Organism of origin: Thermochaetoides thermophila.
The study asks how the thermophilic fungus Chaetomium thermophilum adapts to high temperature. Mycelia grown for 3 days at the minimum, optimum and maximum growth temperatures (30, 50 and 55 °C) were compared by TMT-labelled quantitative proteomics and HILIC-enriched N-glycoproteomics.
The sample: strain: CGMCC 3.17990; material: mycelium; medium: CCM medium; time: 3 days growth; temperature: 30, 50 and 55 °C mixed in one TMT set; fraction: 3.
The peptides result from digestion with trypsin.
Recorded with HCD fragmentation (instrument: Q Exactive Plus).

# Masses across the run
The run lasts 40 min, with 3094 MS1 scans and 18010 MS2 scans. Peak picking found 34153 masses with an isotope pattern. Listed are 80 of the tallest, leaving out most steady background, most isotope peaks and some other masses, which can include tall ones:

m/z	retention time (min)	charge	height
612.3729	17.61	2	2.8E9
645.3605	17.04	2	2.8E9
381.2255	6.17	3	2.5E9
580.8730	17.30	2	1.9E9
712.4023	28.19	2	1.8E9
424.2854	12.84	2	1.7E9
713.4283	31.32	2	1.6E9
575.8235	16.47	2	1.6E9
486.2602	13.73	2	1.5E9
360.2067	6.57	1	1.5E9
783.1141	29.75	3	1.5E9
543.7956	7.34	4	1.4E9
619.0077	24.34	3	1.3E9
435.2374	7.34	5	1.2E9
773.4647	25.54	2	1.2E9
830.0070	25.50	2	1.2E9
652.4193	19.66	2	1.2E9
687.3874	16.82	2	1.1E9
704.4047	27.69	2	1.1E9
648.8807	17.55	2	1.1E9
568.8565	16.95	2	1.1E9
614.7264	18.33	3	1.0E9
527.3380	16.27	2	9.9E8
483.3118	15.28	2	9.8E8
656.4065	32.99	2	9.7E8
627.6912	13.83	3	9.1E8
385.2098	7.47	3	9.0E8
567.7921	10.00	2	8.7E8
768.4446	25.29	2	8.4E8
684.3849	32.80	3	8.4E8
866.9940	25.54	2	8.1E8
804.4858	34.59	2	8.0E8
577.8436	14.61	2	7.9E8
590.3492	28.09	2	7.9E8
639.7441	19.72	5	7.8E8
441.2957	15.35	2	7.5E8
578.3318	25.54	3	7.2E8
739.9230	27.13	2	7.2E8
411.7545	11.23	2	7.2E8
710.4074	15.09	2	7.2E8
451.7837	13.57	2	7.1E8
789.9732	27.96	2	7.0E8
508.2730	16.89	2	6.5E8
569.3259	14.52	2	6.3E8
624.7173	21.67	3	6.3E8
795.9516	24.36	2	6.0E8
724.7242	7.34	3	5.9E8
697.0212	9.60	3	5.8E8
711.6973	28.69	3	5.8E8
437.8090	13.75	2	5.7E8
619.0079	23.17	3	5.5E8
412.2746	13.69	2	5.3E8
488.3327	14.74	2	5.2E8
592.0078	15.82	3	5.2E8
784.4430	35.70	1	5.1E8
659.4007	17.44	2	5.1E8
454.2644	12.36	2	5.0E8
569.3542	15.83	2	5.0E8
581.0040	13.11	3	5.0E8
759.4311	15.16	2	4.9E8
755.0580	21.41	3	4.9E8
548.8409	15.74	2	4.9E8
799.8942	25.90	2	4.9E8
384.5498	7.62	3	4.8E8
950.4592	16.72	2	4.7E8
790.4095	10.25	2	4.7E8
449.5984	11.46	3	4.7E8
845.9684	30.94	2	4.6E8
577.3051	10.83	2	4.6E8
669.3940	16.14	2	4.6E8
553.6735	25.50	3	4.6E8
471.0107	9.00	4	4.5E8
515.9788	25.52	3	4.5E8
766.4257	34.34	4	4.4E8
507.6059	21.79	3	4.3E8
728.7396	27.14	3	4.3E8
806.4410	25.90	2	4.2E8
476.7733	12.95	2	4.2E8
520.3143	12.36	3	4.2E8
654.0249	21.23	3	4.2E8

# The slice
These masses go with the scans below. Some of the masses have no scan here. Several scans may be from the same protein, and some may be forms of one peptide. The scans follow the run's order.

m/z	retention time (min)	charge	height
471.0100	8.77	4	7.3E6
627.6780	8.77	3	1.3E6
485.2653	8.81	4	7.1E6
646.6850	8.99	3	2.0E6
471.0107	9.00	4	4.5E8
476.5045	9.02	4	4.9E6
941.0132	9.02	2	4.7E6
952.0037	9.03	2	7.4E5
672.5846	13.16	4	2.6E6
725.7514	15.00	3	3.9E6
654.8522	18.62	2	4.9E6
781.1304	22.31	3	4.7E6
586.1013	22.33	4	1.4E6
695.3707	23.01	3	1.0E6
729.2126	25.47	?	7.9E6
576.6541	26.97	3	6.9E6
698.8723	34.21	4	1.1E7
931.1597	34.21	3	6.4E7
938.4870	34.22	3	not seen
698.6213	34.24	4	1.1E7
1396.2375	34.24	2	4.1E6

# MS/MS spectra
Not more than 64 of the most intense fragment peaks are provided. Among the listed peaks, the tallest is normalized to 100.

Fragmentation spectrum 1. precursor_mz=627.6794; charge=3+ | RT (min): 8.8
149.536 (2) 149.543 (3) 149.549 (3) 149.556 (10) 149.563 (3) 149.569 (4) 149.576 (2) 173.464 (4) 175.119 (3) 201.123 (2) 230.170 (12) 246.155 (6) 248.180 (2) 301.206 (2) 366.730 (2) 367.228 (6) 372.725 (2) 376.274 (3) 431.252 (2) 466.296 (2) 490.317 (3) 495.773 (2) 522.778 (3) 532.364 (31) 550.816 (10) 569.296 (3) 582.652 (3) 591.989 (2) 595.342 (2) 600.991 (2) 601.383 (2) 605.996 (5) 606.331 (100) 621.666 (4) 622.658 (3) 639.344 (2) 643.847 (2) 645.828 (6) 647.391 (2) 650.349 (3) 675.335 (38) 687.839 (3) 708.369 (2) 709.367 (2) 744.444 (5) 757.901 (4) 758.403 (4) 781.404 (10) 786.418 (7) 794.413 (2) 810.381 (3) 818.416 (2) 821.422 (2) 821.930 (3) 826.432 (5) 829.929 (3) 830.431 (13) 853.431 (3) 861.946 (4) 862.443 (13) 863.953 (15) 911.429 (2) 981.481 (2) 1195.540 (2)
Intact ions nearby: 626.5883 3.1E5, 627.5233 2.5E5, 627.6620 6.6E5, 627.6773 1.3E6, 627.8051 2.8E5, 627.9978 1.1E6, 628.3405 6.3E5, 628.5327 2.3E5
Ranking: {"[TMT6plex]-HVEADAERPDGVK[TMT6plex]": "99%"}
From: Phosphomannomutase (CTHT_0053830, G0SBJ8, Chaetomium thermophilum)
Peak annotations: intact tag = 230.170, b1 = 367.228, y5++ = 372.725, y1 = 376.274, b2 = 466.296, y3 = 532.364, y8++ = 550.816, b8++ = 569.296, b3 = 595.342, y10++ = 643.847, y4 = 647.391, b10++ = 675.335, y11++ = 708.369, y5 = 744.444, y12++ = 757.901, y12++ isotope = 758.403, b5 = 781.404, b7 = 981.481

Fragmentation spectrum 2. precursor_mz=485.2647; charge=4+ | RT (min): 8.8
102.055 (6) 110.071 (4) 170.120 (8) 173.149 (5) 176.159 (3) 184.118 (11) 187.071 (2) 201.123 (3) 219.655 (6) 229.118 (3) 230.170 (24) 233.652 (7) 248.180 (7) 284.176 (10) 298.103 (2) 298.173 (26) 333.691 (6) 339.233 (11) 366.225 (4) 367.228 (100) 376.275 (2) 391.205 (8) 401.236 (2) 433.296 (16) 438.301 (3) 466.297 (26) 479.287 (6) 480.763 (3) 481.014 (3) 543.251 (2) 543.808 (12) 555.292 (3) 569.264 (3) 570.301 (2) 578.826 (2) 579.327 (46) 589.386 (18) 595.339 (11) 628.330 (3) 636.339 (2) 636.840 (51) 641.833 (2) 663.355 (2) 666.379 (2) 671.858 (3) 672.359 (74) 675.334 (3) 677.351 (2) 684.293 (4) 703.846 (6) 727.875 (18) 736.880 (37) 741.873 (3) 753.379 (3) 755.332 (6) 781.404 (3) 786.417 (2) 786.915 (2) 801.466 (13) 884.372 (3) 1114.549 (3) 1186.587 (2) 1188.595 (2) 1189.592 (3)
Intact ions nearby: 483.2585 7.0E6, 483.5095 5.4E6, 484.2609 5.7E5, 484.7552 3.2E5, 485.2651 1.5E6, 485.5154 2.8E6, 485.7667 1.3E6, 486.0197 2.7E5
Ranking: unassigned

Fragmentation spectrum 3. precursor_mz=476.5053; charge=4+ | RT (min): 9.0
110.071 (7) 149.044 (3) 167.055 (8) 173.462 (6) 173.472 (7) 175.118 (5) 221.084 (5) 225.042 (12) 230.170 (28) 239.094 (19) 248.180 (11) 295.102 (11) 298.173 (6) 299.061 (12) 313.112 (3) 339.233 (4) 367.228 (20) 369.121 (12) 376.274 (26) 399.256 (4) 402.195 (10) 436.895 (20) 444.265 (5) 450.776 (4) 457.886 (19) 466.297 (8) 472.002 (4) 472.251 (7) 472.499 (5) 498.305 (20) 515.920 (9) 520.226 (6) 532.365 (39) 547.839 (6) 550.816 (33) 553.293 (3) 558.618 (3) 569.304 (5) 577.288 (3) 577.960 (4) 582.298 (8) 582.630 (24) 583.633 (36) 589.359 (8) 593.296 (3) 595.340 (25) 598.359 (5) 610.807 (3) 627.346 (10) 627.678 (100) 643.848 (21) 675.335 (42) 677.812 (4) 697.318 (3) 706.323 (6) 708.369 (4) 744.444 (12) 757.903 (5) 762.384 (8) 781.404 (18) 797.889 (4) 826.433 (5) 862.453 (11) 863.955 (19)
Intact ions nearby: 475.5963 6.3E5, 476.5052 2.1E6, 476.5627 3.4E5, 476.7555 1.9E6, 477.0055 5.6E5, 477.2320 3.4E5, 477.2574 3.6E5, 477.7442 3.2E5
Relative to scan 1, this peptide measures about 21.98 Da heavier. Shared peaks include that scan's b1, b2, b3, y1, y3, y5 and y8++.
Ranking: {"[TMT6plex]-HVEADAERPDGVK[TMT6plex] with a sodium ion in place of a proton (+21.982 Da); the site is not settled": "90%"}
From: Phosphomannomutase (CTHT_0053830, G0SBJ8, Chaetomium thermophilum)
Peak annotations: immonium H = 110.071, intact tag = 230.170, b3++ = 298.173, a1 = 339.233, b1 = 367.228, y1 = 376.274, b5++ = 402.195, y10+++ = 436.895, y6++ = 450.776, b10+++ = 457.886, b2 = 466.297, precursor-H2O++++ = 472.002, precursor-NH3++++ = 472.251, precursor-NH3++++ isotope = 472.499, y3 = 532.365, y8++ = 550.816, b3 = 595.340, y9-NH3++ = 610.807, b10-NH3++ = 677.812, b11-NH3++ = 706.323, y5 = 744.444

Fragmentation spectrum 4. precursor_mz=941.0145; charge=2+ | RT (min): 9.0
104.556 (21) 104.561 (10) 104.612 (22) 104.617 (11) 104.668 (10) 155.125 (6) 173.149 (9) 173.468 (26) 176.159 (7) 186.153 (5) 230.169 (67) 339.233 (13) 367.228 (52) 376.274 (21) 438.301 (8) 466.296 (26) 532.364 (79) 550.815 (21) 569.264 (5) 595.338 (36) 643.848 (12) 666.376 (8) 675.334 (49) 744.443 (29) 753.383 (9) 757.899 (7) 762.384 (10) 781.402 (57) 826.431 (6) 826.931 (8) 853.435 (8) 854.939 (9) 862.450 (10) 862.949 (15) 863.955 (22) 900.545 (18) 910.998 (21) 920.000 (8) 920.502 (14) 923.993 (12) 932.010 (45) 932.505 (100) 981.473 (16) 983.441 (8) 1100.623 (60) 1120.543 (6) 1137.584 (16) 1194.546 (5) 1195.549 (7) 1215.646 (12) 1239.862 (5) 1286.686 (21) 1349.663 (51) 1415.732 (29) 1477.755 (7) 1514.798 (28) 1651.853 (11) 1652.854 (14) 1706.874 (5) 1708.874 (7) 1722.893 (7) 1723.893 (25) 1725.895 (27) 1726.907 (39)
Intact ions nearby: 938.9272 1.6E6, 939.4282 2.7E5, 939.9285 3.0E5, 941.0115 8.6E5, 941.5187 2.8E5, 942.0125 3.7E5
Same neutral mass as scan 1, in a different charge state and at about the same time. The peaks in common include scan 1's b7, b10++, y1, y3, y5, y8++, y10++ and y12++.
Ranking: {"[TMT6plex]-HVEADAERPDGVK[TMT6plex]": "99%"}
From: Phosphomannomutase (CTHT_0053830, G0SBJ8, Chaetomium thermophilum)
Peak annotations: intact tag = 230.169, a1 = 339.233, b1 = 367.228, y1 = 376.274, a2 = 438.301, b2 = 466.296, y3 = 532.364, y8++ = 550.815, b3 = 595.338, y10++ = 643.848, b4 = 666.376, b10++ = 675.334, y5 = 744.443, b12++ = 753.383, y12++ = 757.899, b5 = 781.402, y6 = 900.545, precursor-H2O++ = 932.010, precursor-NH3++ = 932.505, b7 = 981.473, y8 = 1100.623, b8 = 1137.584, y9 = 1215.646, y10 = 1286.686, b10 = 1349.663, y11 = 1415.732, y12 = 1514.798

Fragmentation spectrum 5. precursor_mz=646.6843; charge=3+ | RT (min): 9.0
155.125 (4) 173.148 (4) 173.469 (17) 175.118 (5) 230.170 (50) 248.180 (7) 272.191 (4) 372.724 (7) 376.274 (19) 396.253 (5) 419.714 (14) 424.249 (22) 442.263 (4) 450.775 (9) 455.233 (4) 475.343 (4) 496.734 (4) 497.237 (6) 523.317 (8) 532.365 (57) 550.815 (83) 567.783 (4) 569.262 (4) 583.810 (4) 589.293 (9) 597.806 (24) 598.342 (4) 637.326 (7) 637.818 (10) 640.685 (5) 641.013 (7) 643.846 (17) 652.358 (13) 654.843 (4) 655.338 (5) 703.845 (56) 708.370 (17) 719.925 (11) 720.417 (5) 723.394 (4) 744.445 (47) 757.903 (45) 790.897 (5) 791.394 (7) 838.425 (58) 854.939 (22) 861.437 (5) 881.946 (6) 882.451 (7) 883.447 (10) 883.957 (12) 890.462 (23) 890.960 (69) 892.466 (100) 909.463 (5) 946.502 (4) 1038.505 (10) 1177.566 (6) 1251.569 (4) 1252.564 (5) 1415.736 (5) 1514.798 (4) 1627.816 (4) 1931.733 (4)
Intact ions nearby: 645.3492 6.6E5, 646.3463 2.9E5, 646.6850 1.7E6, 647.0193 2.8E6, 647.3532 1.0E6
Compared with scan 1, the neutral mass is about 57.01 Da heavier. The peaks in common include scan 1's y1, y3, y5, y5++, y8++, y10++, y11++ and y12++. Moved by the same mass: that scan's b1 to 424.249, b2 to 523.317, b3 to 652.358, b5 to 838.425, b7 to 1038.505.
Ranking: {"[TMT6plex]-H[Carbamidomethyl]VEADAERPDGVK[TMT6plex]": "90%"}
From: Phosphomannomutase (CTHT_0053830, G0SBJ8, Chaetomium thermophilum)
Peak annotations: intact tag = 230.170, y5++ = 372.724, y1 = 376.274, a1 = 396.253, b5++ = 419.714, b1 = 424.249, y6-NH3++ = 442.263, y6++ = 450.775, b6++ = 455.233, y2 = 475.343, b2 = 523.317, y3 = 532.365, y8++ = 550.815, b8-NH3++ = 589.293, b8++ = 597.806, b9-H2O++ = 637.326, b9-NH3++ = 637.818, precursor-H2O+++ = 640.685, precursor-NH3+++ = 641.013, y10++ = 643.846, b3 = 652.358, b10++ = 703.845, y11++ = 708.370, b4 = 723.394, y5 = 744.445, y12++ = 757.903, b5 = 838.425, b6 = 909.463, b7 = 1038.505, b8-NH3 = 1177.566, y11 = 1415.736, y12 = 1514.798

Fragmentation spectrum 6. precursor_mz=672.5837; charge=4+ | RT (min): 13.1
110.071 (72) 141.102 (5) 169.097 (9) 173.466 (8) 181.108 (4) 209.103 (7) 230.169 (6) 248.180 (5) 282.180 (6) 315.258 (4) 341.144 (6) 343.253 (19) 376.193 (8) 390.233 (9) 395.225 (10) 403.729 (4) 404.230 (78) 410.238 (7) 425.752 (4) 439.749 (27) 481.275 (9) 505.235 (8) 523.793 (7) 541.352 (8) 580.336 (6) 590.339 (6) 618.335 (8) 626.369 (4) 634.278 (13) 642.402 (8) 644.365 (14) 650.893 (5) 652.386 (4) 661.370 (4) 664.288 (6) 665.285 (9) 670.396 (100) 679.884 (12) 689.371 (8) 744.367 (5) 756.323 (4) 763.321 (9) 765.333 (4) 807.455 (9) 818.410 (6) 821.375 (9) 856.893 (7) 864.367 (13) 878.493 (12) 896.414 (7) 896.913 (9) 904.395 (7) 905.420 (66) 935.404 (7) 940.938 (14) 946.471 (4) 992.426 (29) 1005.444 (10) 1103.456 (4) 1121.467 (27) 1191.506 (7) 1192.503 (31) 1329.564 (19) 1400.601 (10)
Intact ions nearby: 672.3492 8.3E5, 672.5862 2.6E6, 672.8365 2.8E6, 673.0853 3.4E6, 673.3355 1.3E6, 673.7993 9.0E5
Ranking: {"[TMT6plex]-IPTEHAPALQAHAEGATEEESGRG": "99%"}
From: DASH complex subunit DAD2 (DAD2, G0RZB3, Chaetomium thermophilum)
Peak annotations: immonium H = 110.071, int. AP-CO = 141.102, int. AP = 169.097, int. HA-CO = 181.108, int. HA = 209.103, intact tag = 230.169, int. PAL = 282.180, a1 = 315.258, b1 = 343.253, y4 = 376.193, b5-H2O++ = 395.225, b5++ = 404.230, int. PALQ = 410.238, b6++ = 439.749, int. PALQA = 481.275, y5 = 505.235, b8++ = 523.793, b3 = 541.352, b9++ = 580.336, int. PALQAH = 618.335, y6 = 634.278, a4 = 642.402, b10++ = 644.365, b4-H2O = 652.386, y13++ = 665.285, b4 = 670.396, b11++ = 679.884, y15-NH3++ = 756.323, y7 = 763.321, b5 = 807.455, y16++ = 821.375, y17++ = 856.893, y8 = 864.367, b6 = 878.493, y18-H2O++ = 896.414, y18-NH3++ = 896.913, y18++ = 905.420, y9 = 935.404, y19++ = 940.938, y10 = 992.426, y11-H2O = 1103.456, y11 = 1121.467, y12 = 1192.503, y13 = 1329.564, y14 = 1400.601

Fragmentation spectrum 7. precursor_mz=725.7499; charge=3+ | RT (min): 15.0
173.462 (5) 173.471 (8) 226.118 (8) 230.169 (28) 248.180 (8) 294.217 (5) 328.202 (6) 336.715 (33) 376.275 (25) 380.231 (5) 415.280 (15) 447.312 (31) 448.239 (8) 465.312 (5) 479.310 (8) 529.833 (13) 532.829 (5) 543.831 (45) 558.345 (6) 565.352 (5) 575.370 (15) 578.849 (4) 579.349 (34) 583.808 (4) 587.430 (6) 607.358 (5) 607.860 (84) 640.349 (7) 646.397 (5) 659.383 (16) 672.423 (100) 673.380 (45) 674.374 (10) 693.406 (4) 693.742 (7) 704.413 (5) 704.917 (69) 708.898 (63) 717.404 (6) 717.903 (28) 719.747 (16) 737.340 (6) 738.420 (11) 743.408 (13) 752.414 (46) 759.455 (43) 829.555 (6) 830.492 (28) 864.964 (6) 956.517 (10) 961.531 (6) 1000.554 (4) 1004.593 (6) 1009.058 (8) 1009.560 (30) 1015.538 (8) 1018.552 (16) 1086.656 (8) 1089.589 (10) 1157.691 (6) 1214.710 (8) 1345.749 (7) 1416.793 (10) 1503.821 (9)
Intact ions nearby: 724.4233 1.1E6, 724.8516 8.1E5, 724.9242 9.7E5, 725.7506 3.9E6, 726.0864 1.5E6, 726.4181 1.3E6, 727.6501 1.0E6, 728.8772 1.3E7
Ranking: {"[TMT6plex]-K[TMT6plex]LEQEAGMASPQAK[TMT6plex]": "99%"}
From: MoaB/Mog domain-containing protein (CTHT_0034580, G0S6E0, Chaetomium thermophilum)
Peak annotations: int. PQ = 226.118, intact tag = 230.169, b1++ = 294.217, y4-NH3++ = 328.202, y4++ = 336.715, y1 = 376.275, y5++ = 380.231, b3++ = 415.280, y2 = 447.312, b4++ = 479.310, b5++ = 543.831, y3-NH3 = 558.345, y3 = 575.370, b6++ = 579.349, b1 = 587.430, b7++ = 607.860, y4 = 672.423, b8++ = 673.380, b9++ = 708.898, precursor-H2O+++ = 719.747, b10-H2O++ = 743.408, b10++ = 752.414, y5 = 759.455, b3 = 829.555, y6 = 830.492, b12++ = 864.964, y7 = 961.531, y8 = 1018.552, b5 = 1086.656, y9 = 1089.589, b6 = 1157.691, b7 = 1214.710, b8 = 1345.749, b9 = 1416.793, b10 = 1503.821

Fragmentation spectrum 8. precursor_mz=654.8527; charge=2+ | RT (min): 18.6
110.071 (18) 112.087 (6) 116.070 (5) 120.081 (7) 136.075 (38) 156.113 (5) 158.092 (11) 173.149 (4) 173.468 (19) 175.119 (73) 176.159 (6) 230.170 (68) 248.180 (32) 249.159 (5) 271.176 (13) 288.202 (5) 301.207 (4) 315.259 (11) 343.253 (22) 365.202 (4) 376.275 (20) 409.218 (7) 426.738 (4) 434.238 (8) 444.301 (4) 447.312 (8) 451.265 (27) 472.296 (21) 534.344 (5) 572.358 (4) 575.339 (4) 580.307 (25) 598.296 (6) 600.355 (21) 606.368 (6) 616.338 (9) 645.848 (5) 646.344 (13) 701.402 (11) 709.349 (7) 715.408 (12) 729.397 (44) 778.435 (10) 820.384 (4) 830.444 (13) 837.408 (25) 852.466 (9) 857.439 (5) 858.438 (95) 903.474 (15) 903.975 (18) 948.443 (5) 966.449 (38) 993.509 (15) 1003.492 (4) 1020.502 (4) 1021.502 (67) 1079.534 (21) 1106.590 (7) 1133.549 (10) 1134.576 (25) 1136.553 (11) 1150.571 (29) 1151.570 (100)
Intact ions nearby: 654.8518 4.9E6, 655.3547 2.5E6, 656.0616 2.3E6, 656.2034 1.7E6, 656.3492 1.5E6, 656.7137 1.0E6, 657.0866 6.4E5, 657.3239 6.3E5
Ranking: {"[TMT6plex]-LEQEEYLR": "99%"}
From: Putative myosin MYO2 protein (CTHT_0028070, G0S7G6, Chaetomium thermophilum)
Peak annotations: immonium R-NH3 = 112.087, immonium Y = 136.075, y1-NH3 = 158.092, y1 = 175.119, intact tag = 230.170, y2-NH3 = 271.176, y2 = 288.202, a1 = 315.259, b1 = 343.253, y3-NH3 = 434.238, a2 = 444.301, y3 = 451.265, b2 = 472.296, a3 = 572.358, y4 = 580.307, b3 = 600.355, precursor-H2O++ = 645.848, precursor-NH3++ = 646.344, a4 = 701.402, y5 = 709.349, b4 = 729.397, y6-NH3 = 820.384, a5 = 830.444, y6 = 837.408, b5 = 858.438, y7-H2O = 948.443, y7 = 966.449, a6 = 993.509, b6-H2O = 1003.492, b6 = 1021.502, a7 = 1106.590, b7 = 1134.576

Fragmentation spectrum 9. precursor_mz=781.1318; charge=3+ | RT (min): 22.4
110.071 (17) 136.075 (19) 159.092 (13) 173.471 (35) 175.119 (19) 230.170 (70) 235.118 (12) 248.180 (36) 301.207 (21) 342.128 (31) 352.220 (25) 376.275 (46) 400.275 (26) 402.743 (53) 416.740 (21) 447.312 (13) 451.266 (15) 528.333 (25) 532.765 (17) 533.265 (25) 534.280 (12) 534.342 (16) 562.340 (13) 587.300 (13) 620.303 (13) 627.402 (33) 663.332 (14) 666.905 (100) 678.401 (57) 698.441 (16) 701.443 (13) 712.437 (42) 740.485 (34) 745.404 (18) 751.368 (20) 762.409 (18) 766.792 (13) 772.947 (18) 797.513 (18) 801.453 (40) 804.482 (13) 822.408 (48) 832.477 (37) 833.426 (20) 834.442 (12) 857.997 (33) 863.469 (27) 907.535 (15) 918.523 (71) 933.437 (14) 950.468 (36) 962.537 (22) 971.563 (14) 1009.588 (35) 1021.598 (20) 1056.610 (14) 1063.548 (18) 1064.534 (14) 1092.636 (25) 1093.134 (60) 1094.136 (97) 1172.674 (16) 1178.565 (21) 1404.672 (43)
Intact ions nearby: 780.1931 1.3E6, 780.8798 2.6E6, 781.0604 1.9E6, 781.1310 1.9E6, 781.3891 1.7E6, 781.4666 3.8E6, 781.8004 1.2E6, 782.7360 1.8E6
Ranking: {"[TMT6plex]-AVQVLGPDGK[TMT6plex]PTWSAK[TMT6plex]": "99%"}
From: Carboxypeptidase-like protein (CTHT_0035720, G0S708, Chaetomium thermophilum)
Peak annotations: immonium W = 159.092, intact tag = 230.170, b1 = 301.207, y1 = 376.275, b2 = 400.275, y2 = 447.312, b3 = 528.333, y3 = 534.342, b4 = 627.402, y8++ = 666.905, b10++ = 712.437, b5 = 740.485, y10++ = 772.947, b6 = 797.513, y11++ = 801.453, y12++ = 857.997, y13++ = 907.535, y6 = 918.523, y14++ = 971.563, b8 = 1009.588

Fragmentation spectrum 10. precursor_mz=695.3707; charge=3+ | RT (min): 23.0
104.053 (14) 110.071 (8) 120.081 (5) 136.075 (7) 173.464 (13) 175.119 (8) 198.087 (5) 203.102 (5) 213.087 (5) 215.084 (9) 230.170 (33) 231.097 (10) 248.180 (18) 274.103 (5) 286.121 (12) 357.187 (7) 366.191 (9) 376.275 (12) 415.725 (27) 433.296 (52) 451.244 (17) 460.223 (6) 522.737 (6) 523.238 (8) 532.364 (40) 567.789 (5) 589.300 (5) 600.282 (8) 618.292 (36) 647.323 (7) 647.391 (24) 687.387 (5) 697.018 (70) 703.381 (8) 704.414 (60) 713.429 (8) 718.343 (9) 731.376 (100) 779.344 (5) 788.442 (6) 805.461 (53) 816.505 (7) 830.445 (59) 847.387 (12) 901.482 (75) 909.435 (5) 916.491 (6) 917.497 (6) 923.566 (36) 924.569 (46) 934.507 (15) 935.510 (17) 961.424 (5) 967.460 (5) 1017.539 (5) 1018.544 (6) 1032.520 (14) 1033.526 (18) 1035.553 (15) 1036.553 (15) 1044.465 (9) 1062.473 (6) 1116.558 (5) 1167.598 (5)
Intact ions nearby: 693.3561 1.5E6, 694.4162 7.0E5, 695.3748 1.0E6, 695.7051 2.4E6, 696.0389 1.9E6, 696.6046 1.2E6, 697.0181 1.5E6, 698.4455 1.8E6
Ranking: {"[TMT6plex]-EETEENTVPLPQTLVR": "80%"}
From: DASH complex subunit DAD2 (DAD2, G0RZB3, Chaetomium thermophilum), if the peptide is right
Peak annotations: y1 = 175.119, intact tag = 230.170, b3 = 589.300, y6 = 713.429, b4 = 718.343, b5 = 847.387, y8 = 923.566, b6 = 961.424, b7-H2O = 1044.465, b7 = 1062.473

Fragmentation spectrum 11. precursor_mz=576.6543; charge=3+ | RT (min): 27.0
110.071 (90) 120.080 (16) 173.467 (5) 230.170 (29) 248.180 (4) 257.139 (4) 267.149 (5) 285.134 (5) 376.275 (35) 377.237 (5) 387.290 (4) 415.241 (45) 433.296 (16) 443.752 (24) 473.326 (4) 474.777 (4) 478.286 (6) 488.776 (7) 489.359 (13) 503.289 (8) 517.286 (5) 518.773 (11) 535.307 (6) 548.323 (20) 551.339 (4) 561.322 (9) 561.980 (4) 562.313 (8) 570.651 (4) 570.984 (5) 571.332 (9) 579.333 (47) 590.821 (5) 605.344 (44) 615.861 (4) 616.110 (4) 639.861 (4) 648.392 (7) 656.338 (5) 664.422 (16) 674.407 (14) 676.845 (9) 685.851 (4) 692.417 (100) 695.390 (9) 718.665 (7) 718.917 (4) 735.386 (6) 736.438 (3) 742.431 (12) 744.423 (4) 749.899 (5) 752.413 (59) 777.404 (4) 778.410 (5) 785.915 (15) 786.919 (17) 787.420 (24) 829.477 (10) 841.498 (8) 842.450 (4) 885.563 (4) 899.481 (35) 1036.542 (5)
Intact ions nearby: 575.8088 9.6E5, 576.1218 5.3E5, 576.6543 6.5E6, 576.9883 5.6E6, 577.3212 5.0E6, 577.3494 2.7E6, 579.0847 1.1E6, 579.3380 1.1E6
Ranking: {"[TMT6plex]-FTTIHFFGD[Carbamidomethyl]K[TMT6plex]": "90%"}
From: Phosphomannomutase (CTHT_0053830, G0SBJ8, Chaetomium thermophilum)
Peak annotations: immonium H = 110.071, immonium F = 120.080, intact tag = 230.170, int. HF-CO = 257.139, int. HF = 285.134, y1 = 376.275, b1 = 377.237, b5++ = 415.241, b2 = 478.286, b6++ = 488.776, y6++ = 518.773, y2 = 548.323, a3 = 551.339, b3-H2O = 561.322, b7++ = 562.313, precursor-H2O+++ = 570.651, precursor-NH3+++ = 570.984, b3 = 579.333, b8++ = 590.821, y3 = 605.344, a4 = 664.422, b4-H2O = 674.407, b9++ = 676.845, b4 = 692.417, y4-NH3 = 735.386, y4 = 752.413, b5 = 829.477, y5 = 899.481, y6 = 1036.542

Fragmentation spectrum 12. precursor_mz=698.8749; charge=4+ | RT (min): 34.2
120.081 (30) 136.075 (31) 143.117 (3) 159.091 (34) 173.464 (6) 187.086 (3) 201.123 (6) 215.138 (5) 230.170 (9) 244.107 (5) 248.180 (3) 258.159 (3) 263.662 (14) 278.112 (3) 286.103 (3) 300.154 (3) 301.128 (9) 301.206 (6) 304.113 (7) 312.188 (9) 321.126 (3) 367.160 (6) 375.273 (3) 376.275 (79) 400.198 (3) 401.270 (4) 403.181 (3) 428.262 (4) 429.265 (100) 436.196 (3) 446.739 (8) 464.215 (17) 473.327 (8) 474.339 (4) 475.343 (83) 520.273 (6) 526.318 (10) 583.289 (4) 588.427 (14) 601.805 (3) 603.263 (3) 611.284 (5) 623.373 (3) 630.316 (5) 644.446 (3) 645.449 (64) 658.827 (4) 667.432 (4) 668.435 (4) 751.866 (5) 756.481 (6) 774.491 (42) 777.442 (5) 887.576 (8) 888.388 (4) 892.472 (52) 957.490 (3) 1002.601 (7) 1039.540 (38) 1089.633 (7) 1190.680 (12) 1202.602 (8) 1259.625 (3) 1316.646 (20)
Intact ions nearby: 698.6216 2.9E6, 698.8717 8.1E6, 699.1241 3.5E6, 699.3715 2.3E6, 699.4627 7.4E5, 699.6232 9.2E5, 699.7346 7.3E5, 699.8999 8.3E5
Ranking: {"[TMT6plex]-AQPPPGDFYGGWVTSDIEGLVK[TMT6plex] picked at isotope +1": "99%"}
From: DUF427 domain-containing protein (CTHT_0011060, G0S0S4, Chaetomium thermophilum)
Peak annotations: immonium F = 120.081, immonium Y = 136.075, immonium W = 159.091, int. VT = 201.123, intact tag = 230.170, int. GW = 244.107, int. YGG = 278.112, int. TSD-H2O = 286.103, int. IEG = 300.154, int. GGW = 301.128, b1 = 301.206, int. TSD = 304.113, int. PPGD = 367.160, y1 = 376.275, int. GGWV = 400.198, a2 = 401.270, int. VTSD = 403.181, b2 = 429.265, int. PPPGD = 464.215, y2 = 475.343, b3 = 526.318, y3 = 588.427, int. PPPGDF = 611.284, b4 = 623.373, y4 = 645.449, y5-H2O = 756.481, y5 = 774.491, b6 = 777.442, y6 = 887.576, b7 = 892.472, y7 = 1002.601, b8 = 1039.540, y8 = 1089.633, y9 = 1190.680, b9 = 1202.602, b10 = 1259.625, b11 = 1316.646

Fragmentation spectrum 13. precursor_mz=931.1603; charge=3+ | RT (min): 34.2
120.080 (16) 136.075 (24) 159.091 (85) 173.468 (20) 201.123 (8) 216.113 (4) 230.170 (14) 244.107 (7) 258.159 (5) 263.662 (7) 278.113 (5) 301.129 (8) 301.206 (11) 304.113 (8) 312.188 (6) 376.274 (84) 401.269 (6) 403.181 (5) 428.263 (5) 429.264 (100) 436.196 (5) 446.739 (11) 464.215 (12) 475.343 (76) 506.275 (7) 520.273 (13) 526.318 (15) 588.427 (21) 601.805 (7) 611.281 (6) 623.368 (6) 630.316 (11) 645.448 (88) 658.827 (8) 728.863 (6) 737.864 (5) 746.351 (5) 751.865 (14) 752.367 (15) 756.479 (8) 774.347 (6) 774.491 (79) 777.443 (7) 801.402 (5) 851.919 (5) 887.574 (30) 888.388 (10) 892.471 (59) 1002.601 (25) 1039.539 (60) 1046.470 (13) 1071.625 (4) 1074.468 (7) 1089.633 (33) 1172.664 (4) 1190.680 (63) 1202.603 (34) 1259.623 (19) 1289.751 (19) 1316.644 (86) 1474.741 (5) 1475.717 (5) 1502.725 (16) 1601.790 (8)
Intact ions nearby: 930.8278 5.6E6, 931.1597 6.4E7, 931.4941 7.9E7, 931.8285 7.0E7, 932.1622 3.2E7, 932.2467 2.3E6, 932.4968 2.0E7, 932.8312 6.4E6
Ranking: {"[TMT6plex]-AQPPPGDFYGGWVTSDIEGLVK[TMT6plex]": "99%"}
From: DUF427 domain-containing protein (CTHT_0011060, G0S0S4, Chaetomium thermophilum)
Peak annotations: immonium F = 120.080, immonium Y = 136.075, immonium W = 159.091, int. VT = 201.123, int. GW-CO = 216.113, intact tag = 230.170, int. GW = 244.107, int. YGG = 278.113, int. GGW = 301.129, b1 = 301.206, int. TSD = 304.113, y1 = 376.274, a2 = 401.269, int. VTSD = 403.181, b2 = 429.264, int. PPPGD = 464.215, y2 = 475.343, b3 = 526.318, y3 = 588.427, int. PPPGDF = 611.281, b4 = 623.368, y4 = 645.448, y5-H2O = 756.479, y5 = 774.491, b6 = 777.443, y6 = 887.574, b7 = 892.471, y7 = 1002.601, b8 = 1039.539, y8-H2O = 1071.625, y8 = 1089.633, y9-H2O = 1172.664, y9 = 1190.680, b9 = 1202.603, b10 = 1259.623, y10 = 1289.751, b11 = 1316.644, b12 = 1502.725, b13 = 1601.790

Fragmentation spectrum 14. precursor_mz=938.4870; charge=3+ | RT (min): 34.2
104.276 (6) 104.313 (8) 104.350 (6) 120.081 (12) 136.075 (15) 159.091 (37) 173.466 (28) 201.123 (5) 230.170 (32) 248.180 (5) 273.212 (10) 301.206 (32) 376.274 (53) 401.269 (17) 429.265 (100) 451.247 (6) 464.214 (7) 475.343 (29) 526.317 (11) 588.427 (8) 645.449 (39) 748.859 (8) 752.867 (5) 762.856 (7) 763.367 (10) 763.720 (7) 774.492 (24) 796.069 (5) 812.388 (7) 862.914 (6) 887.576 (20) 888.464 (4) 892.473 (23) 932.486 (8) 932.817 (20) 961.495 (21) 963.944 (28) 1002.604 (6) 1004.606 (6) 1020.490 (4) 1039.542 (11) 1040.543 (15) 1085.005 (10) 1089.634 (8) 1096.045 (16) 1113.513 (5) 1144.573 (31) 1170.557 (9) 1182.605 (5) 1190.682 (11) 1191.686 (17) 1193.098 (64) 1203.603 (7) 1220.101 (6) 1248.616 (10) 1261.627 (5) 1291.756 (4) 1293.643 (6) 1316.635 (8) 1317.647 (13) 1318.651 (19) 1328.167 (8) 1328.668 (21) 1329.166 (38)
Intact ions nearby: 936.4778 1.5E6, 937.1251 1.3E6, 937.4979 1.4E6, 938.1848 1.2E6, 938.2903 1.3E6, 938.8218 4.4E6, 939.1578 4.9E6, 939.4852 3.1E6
Ranking: unknown

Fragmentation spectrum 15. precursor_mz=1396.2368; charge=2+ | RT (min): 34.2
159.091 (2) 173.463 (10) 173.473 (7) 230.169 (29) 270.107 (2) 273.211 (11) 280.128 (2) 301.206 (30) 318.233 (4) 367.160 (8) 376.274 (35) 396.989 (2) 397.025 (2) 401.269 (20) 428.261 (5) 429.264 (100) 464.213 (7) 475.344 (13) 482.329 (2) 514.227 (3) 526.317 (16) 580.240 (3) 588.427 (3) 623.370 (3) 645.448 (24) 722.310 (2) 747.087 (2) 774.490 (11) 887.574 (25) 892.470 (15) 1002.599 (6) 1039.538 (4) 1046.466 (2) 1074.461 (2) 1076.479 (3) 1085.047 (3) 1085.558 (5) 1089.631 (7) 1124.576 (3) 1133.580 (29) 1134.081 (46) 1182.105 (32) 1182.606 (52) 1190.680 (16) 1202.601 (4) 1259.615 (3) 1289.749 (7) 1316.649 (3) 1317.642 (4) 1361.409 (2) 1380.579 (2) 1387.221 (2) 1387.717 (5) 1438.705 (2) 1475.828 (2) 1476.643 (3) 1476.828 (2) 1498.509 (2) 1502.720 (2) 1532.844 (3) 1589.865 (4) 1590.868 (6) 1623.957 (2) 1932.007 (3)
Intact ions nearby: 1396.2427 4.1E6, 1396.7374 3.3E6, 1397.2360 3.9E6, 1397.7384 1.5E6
Same neutral mass as scan 13, in a different charge state and at about the same time. Recurring here: scan 13's y3, y4, y5, y6, y7, y8, y9 and y10.
Ranking: {"[TMT6plex]-AQPPPGDFYGGWVTSDIEGLVK[TMT6plex]": "99%"}
From: DUF427 domain-containing protein (CTHT_0011060, G0S0S4, Chaetomium thermophilum)
Peak annotations: immonium W = 159.091, intact tag = 230.169, int. PGD = 270.107, a1 = 273.211, b1 = 301.206, int. PPGD = 367.160, y1 = 376.274, a2 = 401.269, b2 = 429.264, int. PPPGD = 464.213, y2 = 475.344, int. PPGDF = 514.227, b3 = 526.317, int. PGDFY = 580.240, y3 = 588.427, b4 = 623.370, y4 = 645.448, y5 = 774.490, y6 = 887.574, b7 = 892.470, y7 = 1002.599, b8 = 1039.538, y18++ = 1085.047, y18++ isotope = 1085.558, y8 = 1089.631, y19-H2O++ = 1124.576, y19++ = 1133.580, y19++ isotope = 1134.081, y20++ = 1182.105, y20++ isotope = 1182.606, y9 = 1190.680, b9 = 1202.601, b10 = 1259.615, y10 = 1289.749, b11 = 1316.649, b11 isotope = 1317.642, precursor-H2O++ = 1387.221, precursor-NH3++ = 1387.717, y11 = 1475.828, y11 isotope = 1476.828, b12 = 1502.720, y12 = 1532.844, y13 = 1589.865, y13 isotope = 1590.868

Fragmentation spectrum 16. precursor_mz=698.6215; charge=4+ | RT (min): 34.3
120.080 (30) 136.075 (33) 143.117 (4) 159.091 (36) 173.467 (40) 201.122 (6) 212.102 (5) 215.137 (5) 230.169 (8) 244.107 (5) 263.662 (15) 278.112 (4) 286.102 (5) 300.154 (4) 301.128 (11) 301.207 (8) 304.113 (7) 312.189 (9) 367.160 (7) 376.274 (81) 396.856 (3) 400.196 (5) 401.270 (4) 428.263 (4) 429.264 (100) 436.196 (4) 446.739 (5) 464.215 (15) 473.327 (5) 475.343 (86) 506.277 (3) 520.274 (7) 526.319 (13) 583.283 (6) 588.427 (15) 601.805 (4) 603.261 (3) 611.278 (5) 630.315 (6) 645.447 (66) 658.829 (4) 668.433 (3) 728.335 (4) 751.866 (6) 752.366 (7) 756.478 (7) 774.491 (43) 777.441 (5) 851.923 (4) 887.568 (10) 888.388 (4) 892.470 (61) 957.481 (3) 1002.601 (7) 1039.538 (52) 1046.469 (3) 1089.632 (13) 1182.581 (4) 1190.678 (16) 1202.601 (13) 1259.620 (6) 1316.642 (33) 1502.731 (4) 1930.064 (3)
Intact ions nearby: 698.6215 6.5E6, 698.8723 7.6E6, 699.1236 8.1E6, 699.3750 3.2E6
The same neutral mass as scan 15, at another charge and at about the same time. Recurring here: scan 15's y2, y3, y4, y5, y6, y7, y8 and y9.
Ranking: {"[TMT6plex]-AQPPPGDFYGGWVTSDIEGLVK[TMT6plex]": "99%"}
From: DUF427 domain-containing protein (CTHT_0011060, G0S0S4, Chaetomium thermophilum)
Peak annotations: immonium F = 120.080, immonium Y = 136.075, immonium W = 159.091, int. VT = 201.122, intact tag = 230.169, int. GW = 244.107, int. YGG = 278.112, int. TSD-H2O = 286.102, int. IEG = 300.154, int. GGW = 301.128, b1 = 301.207, int. TSD = 304.113, int. PPGD = 367.160, y1 = 376.274, int. GGWV = 400.196, a2 = 401.270, b2 = 429.264, int. PPPGD = 464.215, y2 = 475.343, b3 = 526.319, y3 = 588.427, int. PPPGDF = 611.278, y4 = 645.447, y5-H2O = 756.478, y5 = 774.491, b6 = 777.441, y6 = 887.568, b7 = 892.470, y7 = 1002.601, b8 = 1039.538, y8 = 1089.632, y9 = 1190.678, b9 = 1202.601, b10 = 1259.620, b11 = 1316.642, b12 = 1502.731

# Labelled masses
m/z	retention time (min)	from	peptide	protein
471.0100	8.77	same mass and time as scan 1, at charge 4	[TMT6plex]-HVEADAERPDGVK[TMT6plex]	Phosphomannomutase (G0SBJ8)
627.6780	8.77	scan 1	[TMT6plex]-HVEADAERPDGVK[TMT6plex]	Phosphomannomutase (G0SBJ8)
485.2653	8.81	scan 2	unknown	-
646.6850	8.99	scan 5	[TMT6plex]-H[Carbamidomethyl]VEADAERPDGVK[TMT6plex]	Phosphomannomutase (G0SBJ8)
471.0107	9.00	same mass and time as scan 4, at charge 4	[TMT6plex]-HVEADAERPDGVK[TMT6plex]	Phosphomannomutase (G0SBJ8)
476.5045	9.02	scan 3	[TMT6plex]-HVEADAERPDGVK[TMT6plex] and a sodium ion in place of a proton (+21.982 Da), position not fixed by the fragments	Phosphomannomutase (G0SBJ8)
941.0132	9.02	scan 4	[TMT6plex]-HVEADAERPDGVK[TMT6plex]	Phosphomannomutase (G0SBJ8)
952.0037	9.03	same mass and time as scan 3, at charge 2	[TMT6plex]-HVEADAERPDGVK[TMT6plex] and a sodium ion in place of a proton (+21.982 Da), position not fixed by the fragments	Phosphomannomutase (G0SBJ8)
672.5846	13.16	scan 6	[TMT6plex]-IPTEHAPALQAHAEGATEEESGRG	DAD2
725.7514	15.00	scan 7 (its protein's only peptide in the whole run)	[TMT6plex]-K[TMT6plex]LEQEAGMASPQAK[TMT6plex]	MoaB/Mog domain-containing protein (G0S6E0) (rests on one peptide)
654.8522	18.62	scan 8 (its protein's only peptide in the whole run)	[TMT6plex]-LEQEEYLR	Putative myosin MYO2 protein (G0S7G6) (rests on one peptide)
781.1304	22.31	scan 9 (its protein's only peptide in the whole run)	[TMT6plex]-AVQVLGPDGK[TMT6plex]PTWSAK[TMT6plex]	Carboxypeptidase-like protein (G0S708) (rests on one peptide)
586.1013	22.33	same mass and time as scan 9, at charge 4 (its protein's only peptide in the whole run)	[TMT6plex]-AVQVLGPDGK[TMT6plex]PTWSAK[TMT6plex]	Carboxypeptidase-like protein (G0S708) (rests on one peptide)
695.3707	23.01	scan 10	[TMT6plex]-EETEENTVPLPQTLVR (uncertain)	DAD2, if the peptide is right
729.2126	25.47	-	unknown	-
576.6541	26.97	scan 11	[TMT6plex]-FTTIHFFGD[Carbamidomethyl]K[TMT6plex]	Phosphomannomutase (G0SBJ8)
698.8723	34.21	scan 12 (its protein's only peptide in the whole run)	[TMT6plex]-AQPPPGDFYGGWVTSDIEGLVK[TMT6plex] picked at isotope +1	DUF427 domain-containing protein (G0S0S4) (rests on one peptide)
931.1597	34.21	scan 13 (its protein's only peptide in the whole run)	[TMT6plex]-AQPPPGDFYGGWVTSDIEGLVK[TMT6plex]	DUF427 domain-containing protein (G0S0S4) (rests on one peptide)
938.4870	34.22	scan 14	unknown	-
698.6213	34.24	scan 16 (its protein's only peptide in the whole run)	[TMT6plex]-AQPPPGDFYGGWVTSDIEGLVK[TMT6plex]	DUF427 domain-containing protein (G0S0S4) (rests on one peptide)
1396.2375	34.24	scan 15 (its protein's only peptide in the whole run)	[TMT6plex]-AQPPPGDFYGGWVTSDIEGLVK[TMT6plex]	DUF427 domain-containing protein (G0S0S4) (rests on one peptide)

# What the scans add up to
- Scans 1, 3, 4, 5 and 11: 2 peptides of Phosphomannomutase (CTHT_0053830, G0SBJ8, Chaetomium thermophilum). These scans cover residues 207-229 of its 266 residues.